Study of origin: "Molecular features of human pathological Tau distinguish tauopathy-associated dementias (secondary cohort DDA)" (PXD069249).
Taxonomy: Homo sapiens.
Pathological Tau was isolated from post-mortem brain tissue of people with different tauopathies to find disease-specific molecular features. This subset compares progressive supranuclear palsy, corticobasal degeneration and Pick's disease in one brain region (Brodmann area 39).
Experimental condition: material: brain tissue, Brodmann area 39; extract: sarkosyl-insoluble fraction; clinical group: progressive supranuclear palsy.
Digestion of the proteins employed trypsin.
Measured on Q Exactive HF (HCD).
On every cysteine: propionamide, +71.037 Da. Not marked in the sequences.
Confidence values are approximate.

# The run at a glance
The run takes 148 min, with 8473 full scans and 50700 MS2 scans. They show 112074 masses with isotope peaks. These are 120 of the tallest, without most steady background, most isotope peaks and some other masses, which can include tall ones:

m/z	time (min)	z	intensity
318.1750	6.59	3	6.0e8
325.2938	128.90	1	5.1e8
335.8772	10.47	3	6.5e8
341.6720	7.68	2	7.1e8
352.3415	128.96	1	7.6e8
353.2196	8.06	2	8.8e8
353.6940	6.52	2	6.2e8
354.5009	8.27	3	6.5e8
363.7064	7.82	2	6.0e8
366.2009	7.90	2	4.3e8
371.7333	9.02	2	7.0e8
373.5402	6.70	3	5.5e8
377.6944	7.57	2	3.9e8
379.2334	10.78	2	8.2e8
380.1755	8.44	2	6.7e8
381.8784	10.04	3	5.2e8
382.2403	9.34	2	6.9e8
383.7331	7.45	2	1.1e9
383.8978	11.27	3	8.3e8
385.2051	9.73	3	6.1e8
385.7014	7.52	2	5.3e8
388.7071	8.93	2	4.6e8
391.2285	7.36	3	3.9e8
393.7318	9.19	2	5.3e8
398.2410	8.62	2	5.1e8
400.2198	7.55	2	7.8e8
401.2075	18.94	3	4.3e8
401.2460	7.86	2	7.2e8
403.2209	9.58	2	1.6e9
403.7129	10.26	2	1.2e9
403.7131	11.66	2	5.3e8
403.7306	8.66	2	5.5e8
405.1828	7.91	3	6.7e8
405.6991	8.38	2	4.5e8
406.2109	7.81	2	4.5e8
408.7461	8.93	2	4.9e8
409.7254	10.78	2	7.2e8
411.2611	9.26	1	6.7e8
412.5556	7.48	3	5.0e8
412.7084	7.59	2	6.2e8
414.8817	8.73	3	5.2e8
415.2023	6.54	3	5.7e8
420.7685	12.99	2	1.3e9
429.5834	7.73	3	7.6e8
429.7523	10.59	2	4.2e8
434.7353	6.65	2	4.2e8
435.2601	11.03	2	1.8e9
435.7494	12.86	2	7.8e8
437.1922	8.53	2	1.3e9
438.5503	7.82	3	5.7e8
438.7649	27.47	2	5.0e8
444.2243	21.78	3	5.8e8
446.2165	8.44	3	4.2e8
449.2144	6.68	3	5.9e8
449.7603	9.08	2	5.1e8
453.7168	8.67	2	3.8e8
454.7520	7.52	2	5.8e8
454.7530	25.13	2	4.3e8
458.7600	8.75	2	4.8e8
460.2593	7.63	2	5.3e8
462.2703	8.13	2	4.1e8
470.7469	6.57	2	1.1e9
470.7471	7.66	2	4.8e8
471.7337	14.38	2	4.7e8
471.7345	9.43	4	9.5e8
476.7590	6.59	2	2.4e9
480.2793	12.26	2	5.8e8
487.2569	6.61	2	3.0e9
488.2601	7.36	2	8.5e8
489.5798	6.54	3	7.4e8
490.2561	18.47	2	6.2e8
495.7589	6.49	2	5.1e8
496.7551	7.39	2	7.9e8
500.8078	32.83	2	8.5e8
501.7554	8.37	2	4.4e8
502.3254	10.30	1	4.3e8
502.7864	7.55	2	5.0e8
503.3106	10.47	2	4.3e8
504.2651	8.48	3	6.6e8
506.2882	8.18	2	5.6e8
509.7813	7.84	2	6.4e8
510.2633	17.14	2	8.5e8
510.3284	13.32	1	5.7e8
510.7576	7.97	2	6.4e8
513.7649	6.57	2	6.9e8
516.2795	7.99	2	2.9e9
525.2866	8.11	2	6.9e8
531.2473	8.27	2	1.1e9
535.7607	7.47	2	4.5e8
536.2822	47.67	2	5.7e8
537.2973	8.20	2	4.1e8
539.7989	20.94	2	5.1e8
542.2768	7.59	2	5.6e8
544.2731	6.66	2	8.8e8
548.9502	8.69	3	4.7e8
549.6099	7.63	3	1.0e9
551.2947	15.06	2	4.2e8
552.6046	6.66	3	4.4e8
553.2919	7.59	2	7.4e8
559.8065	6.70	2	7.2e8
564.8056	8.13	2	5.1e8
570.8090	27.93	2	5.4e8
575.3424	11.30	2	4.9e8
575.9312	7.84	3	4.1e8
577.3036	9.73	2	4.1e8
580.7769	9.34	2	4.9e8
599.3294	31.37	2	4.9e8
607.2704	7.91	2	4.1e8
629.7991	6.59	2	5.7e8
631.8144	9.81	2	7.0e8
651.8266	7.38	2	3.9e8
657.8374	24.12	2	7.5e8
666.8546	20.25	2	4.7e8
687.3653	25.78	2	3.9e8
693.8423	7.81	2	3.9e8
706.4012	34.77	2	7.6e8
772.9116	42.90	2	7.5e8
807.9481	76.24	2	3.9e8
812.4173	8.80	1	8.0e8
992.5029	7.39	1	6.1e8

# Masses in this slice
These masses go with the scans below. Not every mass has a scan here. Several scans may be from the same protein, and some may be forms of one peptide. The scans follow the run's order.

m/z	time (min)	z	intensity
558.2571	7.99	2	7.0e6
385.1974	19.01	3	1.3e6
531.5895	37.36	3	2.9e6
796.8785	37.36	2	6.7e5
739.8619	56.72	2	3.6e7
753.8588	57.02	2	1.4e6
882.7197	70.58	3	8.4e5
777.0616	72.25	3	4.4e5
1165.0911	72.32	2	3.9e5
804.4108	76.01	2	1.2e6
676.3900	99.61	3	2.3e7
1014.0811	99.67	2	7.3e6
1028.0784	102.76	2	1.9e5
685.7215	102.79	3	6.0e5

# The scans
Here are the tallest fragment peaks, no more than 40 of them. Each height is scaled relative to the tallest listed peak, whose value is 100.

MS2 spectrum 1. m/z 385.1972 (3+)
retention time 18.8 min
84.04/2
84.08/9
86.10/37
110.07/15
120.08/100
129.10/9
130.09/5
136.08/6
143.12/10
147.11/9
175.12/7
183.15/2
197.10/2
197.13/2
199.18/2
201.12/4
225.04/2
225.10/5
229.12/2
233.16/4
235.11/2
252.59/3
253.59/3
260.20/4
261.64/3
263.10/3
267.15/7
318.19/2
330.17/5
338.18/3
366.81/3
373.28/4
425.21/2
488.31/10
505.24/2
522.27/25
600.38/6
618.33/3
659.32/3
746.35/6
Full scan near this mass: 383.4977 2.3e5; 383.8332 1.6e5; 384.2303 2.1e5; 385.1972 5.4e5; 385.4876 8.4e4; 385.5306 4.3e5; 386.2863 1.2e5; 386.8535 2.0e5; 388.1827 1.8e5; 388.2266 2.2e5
Candidate: FFLSHPSYR (prob. 0.99)
Source protein: Dynamin-1 (DNM1, Q05193)
Peak assignments: 120.08: imm(F); 86.10: imm(L/I); 522.27: y4; 110.07: imm(H); 175.12: y1; 267.15: a2; 136.08: imm(Y); 746.35: y6; 330.17: y5²⁺; 225.10: internal SH; 201.12: internal LS; 659.32: y5; 261.64: y4²⁺; 338.18: y2; 425.21: y3; 505.24: y4-NH3; 197.10: internal SH-CO

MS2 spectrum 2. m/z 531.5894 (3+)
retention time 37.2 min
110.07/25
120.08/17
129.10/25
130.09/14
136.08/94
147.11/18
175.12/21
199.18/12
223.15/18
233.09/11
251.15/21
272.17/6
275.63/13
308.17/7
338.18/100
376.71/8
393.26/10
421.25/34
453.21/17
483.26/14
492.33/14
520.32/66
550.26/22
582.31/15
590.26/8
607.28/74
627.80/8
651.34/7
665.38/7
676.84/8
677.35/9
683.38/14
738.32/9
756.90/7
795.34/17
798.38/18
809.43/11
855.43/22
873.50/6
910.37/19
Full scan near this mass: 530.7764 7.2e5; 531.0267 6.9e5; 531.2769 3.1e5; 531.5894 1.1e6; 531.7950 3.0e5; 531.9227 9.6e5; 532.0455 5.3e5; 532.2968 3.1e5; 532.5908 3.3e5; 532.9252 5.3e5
Candidate: HIGLVYS[Formyl]GMGPDYR (prob. 0.90)
Source protein: Proteasome subunit alpha type-2 (PSMA2, P25787)
Peak assignments: 338.18: y2; 136.08: imm(Y); 607.28: y5; 520.32: b5; 421.25: b4; 110.07: imm(H); 855.43: b8; 550.26: y4; 251.15: b2; 175.12: y1; 910.37: y8; 223.15: a2; 795.34: y7; 453.21: y3; 492.33: a5; 683.38: b6; 275.63: y4²⁺; 393.26: a4; 738.32: y6; 590.26: y5-NH3; 308.17: b3; 665.38: b6-H2O

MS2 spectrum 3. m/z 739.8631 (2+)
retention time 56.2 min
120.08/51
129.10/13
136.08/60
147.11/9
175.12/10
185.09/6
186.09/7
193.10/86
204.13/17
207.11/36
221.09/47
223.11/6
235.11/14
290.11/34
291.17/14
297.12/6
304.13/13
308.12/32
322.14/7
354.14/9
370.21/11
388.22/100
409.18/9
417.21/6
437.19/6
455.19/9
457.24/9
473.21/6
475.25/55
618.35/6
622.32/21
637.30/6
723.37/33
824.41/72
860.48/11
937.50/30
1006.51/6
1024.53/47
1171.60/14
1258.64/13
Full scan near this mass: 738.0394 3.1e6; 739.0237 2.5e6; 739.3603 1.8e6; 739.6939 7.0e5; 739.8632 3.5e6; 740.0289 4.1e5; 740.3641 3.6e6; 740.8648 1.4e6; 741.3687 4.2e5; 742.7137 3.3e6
Candidate: GYSFSLTTFSPSGK (prob. 0.99)
Source protein: Proteasome subunit alpha type-2 (PSMA2, P25787)
Peak assignments: 388.22: y4; 193.10: a2; 824.41: y8; 136.08: imm(Y); 475.25: y5; 120.08: imm(F); 1024.53: y10; 221.09: b2; 207.11: internal SF-CO; 290.11: b3-H2O; 723.37: y7; 308.12: b3; 937.50: y9; 622.32: y6; 204.13: y2; 235.11: internal SF; 291.17: y3; 1171.60: y11; 1258.64: y12; 129.10: y1-H2O; 304.13: internal SFS-H2O; 370.21: y4-H2O; 457.24: y5-H2O; 455.19: b4; 147.11: y1; 322.14: internal SFS; 437.19: b4-H2O; 185.09: internal SP; 637.30: b6-H2O

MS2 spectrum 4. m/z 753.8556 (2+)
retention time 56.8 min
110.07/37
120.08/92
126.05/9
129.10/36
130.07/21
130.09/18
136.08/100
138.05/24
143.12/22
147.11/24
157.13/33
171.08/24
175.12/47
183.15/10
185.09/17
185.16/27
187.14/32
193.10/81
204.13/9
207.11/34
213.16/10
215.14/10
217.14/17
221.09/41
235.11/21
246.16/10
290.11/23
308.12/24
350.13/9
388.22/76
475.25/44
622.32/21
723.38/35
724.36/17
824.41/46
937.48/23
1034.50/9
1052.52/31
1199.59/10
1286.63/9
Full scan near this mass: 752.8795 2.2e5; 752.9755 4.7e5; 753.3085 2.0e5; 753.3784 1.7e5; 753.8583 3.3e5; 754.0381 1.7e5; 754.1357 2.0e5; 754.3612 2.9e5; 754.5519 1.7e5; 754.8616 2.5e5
Against scan 3, this peptide measures about 27.98 Da heavier. The peaks in common include scan 3's y1, y2, y4, y5, y6, y7, y8 and y9. Moved by the same mass: that scan's y10 to 1052.52, y11 to 1199.59, y12 to 1286.63.
Candidate: GYSFS[Formyl]LTTFSPSGK (prob. 0.90)
Source protein: Proteasome subunit alpha type-2 (PSMA2, P25787)
Peak assignments: 136.08: imm(Y); 120.08: imm(F); 193.10: a2; 388.22: y4; 824.41: y8; 475.25: y5; 221.09: b2; 129.10: y1-H2O; 723.38: y7; 207.11: internal SF-CO; 187.14: internal LT-CO; 1052.52: y10; 308.12: b3; 147.11: y1; 937.48: y9; 290.11: b3-H2O; 622.32: y6; 235.11: internal SF; 130.09: y1-NH3; 185.09: internal SP; 215.14: internal LT; 1199.59: y11; 204.13: y2; 1034.50: y10-H2O; 1286.63: y12; 350.13: internal SFS[Formyl]

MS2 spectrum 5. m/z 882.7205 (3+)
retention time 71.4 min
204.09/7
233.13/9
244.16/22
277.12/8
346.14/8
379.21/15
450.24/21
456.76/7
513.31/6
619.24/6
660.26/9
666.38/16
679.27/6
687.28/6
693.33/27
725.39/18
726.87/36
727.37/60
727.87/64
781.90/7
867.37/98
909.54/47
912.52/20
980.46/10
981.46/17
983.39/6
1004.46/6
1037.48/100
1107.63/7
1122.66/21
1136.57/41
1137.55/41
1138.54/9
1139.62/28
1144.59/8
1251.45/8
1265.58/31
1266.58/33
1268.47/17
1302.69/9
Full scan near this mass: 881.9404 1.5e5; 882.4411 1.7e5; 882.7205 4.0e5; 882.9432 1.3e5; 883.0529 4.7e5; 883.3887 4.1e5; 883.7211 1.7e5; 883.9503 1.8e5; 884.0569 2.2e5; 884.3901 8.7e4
Candidate: ESFEGQMTEDNIEVGICNEAGFR (prob. 0.90)
Source protein: Proteasome subunit alpha type-2 (PSMA2, P25787)
Peak assignments: 1037.48: y9; 867.37: y7; 1136.57: y10; 1266.58: y11 M+1; 1265.58: y11; 693.33: y6; 450.24: y4; 1268.47: b11; 379.21: y3; 980.46: y8; 660.26: b6-H2O; 346.14: b3-H2O; 1251.45: b11-NH3; 277.12: internal FE

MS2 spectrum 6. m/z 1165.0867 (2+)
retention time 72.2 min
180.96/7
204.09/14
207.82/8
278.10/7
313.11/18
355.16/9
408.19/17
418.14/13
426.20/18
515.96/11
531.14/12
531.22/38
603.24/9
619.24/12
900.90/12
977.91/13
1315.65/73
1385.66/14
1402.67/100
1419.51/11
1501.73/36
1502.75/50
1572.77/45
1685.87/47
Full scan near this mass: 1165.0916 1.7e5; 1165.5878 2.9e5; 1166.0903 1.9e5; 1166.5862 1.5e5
Candidate: ENCLILAVSPANSDLANSDALK (prob. 0.90)
Source protein: Dynamin-1 (DNM1, Q05193)
Peak assignments: 1402.67: y14; 1315.65: y13; 1685.87: y17; 1572.77: y16; 531.22: b4; 1501.73: y15; 1385.66: y14-NH3; 418.14: b3

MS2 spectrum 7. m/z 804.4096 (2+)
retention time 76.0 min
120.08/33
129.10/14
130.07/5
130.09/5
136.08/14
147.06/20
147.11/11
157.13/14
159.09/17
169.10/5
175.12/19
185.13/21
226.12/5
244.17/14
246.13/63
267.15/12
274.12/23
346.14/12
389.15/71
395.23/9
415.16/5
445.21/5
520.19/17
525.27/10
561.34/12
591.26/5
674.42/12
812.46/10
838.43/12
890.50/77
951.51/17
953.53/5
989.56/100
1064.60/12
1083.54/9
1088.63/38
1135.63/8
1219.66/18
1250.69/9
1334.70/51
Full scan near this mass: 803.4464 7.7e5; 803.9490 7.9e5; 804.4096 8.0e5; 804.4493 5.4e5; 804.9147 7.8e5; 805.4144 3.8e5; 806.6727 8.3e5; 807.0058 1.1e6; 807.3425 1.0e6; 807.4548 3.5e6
Candidate: CVDMVVSELTATIR (prob. 0.99)
Source protein: a variant or close relative of Dynamin-1 (DNM1, Q05193)
Peak assignments: 989.56: y9; 890.50: y8; 389.15: b3; 246.13: a2; 1334.70: y12; 1088.63: y10; 274.12: b2; 147.06: a1; 175.12: y1; 520.19: b4; 346.14: internal VDM; 561.34: y5; 674.42: y6; 445.21: internal VDMV

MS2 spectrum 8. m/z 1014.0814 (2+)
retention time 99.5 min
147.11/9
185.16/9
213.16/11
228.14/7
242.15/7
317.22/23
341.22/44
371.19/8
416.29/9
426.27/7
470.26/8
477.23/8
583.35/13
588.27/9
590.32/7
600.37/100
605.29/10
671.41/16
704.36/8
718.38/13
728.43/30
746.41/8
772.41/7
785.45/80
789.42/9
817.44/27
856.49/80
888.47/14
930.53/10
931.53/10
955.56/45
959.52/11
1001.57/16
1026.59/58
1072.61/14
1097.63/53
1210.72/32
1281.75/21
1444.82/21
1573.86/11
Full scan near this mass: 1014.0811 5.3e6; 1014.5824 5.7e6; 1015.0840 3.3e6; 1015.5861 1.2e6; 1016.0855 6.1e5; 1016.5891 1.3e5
Candidate: LVQIEYALAAVAGGAPSVGIK (prob. 0.99)
Source protein: Proteasome subunit alpha type-2 (PSMA2, P25787)
Peak assignments: 600.37: y6; 856.49: y10; 785.45: y9; 1026.59: y12; 1097.63: y13; 955.56: y11; 341.22: b3; 1210.72: y14; 728.43: y8; 817.44: b7; 317.22: y3; 1444.82: y16; 1281.75: y15; 671.41: y7; 1001.57: b9; 1072.61: b10; 583.35: b5; 1573.86: y17; 213.16: b2; 931.53: b8 M+1; 930.53: b8; 416.29: y4; 185.16: a2; 147.11: y1; 746.41: b6; 371.19: internal QIE; 477.23: internal IEYA; 470.26: internal VQIE; 228.14: internal VQ; 242.15: internal QI

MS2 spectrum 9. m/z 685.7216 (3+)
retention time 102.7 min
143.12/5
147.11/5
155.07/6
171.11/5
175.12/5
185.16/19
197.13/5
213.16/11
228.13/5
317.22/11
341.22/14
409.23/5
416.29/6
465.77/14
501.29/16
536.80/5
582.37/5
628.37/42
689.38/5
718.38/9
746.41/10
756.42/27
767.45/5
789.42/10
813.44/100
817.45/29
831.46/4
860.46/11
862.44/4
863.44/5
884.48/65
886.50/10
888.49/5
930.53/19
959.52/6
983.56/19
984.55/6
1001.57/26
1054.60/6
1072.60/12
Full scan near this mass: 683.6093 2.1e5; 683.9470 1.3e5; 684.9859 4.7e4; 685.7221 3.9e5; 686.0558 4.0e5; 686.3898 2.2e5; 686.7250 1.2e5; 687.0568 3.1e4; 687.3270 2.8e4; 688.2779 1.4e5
Against scan 8, the neutral mass is about 27.99 Da heavier. Shared peaks include scan 8's b6, b7, b8, b9, b10, y1, y3 and y4. Moved by the same mass: that scan's y6 to 628.37, y8 to 756.42, y9 to 813.44, y10 to 884.48, y12 to 1054.60.
Candidate: LVQIEYALAAVAGGAPS[Formyl]VGIK (prob. 0.85)
Source protein: Proteasome subunit alpha type-2 (PSMA2, P25787)
Peak assignments: 813.44: y9; 884.48: y10; 628.37: y6; 817.45: b7; 756.42: y8; 1001.57: b9; 185.16: a2; 930.53: b8; 341.22: b3; 1072.60: b10; 213.16: b2; 317.22: y3; 746.41: b6; 416.29: y4; 1054.60: y12; 143.12: internal AV-CO; 171.11: internal AV; 147.11: y1; 228.13: internal VQ

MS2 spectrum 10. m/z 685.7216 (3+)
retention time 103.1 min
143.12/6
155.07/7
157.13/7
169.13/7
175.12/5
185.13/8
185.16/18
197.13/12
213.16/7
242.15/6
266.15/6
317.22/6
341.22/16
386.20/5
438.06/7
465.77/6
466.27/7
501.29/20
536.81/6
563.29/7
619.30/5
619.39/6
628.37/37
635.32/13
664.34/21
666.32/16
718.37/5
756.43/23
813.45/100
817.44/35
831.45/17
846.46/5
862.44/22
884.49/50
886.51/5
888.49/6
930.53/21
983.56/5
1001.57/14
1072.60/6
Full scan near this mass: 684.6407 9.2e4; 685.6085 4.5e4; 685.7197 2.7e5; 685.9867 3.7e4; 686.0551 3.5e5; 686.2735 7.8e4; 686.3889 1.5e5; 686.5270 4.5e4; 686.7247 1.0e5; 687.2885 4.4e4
The same precursor as scan 9 and at about the same time. Recurring here: scan 9's b8, b9, b10, y3, y6, y8, y9 and y10.
Candidate: LVQIEYALAAVAGGAPS[Formyl]VGIK (prob. 0.85)
Source protein: Proteasome subunit alpha type-2 (PSMA2, P25787)
Peak assignments: 813.45: y9; 884.49: y10; 628.37: y6; 817.44: b7; 756.43: y8; 930.53: b8; 185.16: a2; 341.22: b3; 1001.57: b9; 185.13: internal AL; 157.13: internal AL-CO; 213.16: b2; 1072.60: b10; 317.22: y3; 242.15: internal QI; 983.56: y11

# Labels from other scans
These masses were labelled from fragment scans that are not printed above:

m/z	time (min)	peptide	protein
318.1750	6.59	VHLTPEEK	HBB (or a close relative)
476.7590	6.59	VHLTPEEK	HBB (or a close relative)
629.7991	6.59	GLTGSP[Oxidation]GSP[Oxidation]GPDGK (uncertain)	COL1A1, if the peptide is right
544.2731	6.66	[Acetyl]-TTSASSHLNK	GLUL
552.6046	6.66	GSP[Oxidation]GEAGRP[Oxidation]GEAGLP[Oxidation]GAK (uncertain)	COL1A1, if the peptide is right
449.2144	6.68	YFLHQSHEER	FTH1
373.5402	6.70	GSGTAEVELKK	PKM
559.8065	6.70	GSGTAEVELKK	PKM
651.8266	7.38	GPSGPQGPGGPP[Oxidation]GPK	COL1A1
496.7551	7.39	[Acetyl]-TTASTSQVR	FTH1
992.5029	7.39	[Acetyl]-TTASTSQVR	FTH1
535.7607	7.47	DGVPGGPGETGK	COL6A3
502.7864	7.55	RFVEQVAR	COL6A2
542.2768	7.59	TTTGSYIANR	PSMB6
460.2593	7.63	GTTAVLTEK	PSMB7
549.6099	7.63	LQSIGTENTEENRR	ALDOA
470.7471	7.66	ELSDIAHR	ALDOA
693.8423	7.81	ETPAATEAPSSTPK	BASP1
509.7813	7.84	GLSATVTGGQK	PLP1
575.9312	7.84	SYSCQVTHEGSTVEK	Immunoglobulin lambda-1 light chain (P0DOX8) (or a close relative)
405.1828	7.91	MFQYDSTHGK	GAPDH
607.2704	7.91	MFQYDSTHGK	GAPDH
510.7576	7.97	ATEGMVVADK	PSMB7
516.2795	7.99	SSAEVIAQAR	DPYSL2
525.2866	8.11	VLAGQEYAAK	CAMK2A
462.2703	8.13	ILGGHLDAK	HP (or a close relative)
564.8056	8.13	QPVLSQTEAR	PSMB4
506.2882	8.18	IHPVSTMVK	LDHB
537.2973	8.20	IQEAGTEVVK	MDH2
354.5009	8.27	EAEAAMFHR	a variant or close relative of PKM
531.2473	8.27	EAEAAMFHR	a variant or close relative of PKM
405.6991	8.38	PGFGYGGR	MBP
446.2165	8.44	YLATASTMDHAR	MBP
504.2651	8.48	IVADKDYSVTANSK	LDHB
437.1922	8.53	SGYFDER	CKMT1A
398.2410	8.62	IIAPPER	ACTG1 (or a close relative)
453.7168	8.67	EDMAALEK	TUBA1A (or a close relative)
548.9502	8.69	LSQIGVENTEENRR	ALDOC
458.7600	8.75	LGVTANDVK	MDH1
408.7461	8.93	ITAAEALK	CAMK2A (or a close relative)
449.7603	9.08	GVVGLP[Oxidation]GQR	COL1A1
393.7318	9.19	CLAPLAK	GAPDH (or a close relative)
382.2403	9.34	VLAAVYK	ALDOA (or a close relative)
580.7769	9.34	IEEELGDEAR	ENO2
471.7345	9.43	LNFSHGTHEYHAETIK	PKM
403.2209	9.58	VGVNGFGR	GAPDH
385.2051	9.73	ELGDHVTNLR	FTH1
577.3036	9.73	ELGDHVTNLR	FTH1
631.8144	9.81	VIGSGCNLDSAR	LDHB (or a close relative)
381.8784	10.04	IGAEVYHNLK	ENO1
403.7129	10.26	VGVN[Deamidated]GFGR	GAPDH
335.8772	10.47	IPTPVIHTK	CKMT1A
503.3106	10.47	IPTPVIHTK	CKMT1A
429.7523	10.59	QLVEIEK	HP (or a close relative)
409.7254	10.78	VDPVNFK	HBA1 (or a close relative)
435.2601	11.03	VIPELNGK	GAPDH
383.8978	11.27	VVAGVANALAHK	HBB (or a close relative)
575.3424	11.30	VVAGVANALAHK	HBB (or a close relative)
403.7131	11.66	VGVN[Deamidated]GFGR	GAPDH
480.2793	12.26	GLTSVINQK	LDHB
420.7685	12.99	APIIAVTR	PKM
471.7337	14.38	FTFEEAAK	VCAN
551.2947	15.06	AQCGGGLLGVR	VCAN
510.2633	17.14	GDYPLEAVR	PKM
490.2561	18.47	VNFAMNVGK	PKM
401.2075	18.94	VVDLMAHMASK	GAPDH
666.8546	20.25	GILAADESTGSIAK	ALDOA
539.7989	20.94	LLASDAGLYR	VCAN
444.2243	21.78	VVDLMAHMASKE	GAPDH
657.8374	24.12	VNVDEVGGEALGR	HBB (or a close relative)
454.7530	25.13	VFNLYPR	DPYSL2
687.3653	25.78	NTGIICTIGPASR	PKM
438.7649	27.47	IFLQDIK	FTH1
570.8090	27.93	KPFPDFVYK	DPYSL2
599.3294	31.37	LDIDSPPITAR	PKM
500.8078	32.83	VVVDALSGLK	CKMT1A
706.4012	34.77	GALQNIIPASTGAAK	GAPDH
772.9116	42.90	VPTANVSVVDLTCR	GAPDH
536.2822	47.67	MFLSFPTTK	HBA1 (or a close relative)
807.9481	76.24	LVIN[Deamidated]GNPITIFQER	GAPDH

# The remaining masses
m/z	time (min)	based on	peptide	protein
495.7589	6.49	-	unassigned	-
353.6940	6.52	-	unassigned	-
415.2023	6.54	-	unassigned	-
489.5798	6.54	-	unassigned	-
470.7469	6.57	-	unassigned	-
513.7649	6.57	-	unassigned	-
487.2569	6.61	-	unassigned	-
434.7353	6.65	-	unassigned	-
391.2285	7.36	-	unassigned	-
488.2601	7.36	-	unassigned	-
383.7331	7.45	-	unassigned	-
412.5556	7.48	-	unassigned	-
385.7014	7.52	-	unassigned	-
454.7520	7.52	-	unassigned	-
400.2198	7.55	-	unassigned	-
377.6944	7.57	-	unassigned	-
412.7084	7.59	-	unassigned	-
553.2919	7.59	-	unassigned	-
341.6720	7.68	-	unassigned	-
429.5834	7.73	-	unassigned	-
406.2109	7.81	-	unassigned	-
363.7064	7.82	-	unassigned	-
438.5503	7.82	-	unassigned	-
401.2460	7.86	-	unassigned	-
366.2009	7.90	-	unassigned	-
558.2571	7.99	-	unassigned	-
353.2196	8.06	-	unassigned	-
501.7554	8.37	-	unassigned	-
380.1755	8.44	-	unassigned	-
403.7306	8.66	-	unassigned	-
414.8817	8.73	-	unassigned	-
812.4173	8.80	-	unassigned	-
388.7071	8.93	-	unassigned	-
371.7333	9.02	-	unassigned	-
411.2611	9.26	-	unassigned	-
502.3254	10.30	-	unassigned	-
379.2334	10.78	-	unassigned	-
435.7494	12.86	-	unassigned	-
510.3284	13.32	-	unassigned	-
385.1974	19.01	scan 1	FFLSHPSYR	DNM1
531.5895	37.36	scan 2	HIGLVYS[Formyl]GMGPDYR	PSMA2
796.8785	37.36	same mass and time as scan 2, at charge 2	HIGLVYS[Formyl]GMGPDYR	PSMA2
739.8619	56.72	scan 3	GYSFSLTTFSPSGK	PSMA2
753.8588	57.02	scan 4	GYSFS[Formyl]LTTFSPSGK	PSMA2
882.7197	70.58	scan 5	ESFEGQMTEDNIEVGICNEAGFR	PSMA2
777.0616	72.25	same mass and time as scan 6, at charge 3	ENCLILAVSPANSDLANSDALK	DNM1
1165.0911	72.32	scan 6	ENCLILAVSPANSDLANSDALK	DNM1
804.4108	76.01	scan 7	CVDMVVSELTATIR	a variant or close relative of DNM1
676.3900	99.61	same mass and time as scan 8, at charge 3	LVQIEYALAAVAGGAPSVGIK	PSMA2
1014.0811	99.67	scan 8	LVQIEYALAAVAGGAPSVGIK	PSMA2
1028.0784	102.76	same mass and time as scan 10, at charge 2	LVQIEYALAAVAGGAPS[Formyl]VGIK	PSMA2
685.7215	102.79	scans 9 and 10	LVQIEYALAAVAGGAPS[Formyl]VGIK	PSMA2
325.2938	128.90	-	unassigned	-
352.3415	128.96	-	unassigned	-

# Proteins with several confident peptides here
- Scans 1, 6 and 7: 3 peptides of Dynamin-1 (DNM1, Q05193) or of its close relatives.
- Scans 2, 3, 4, 5, 8, 9 and 10: 4 peptides of Proteasome subunit alpha type-2 (PSMA2, P25787). These scans cover residues 5-39, 71-84 and 197-219 of its 234 residues.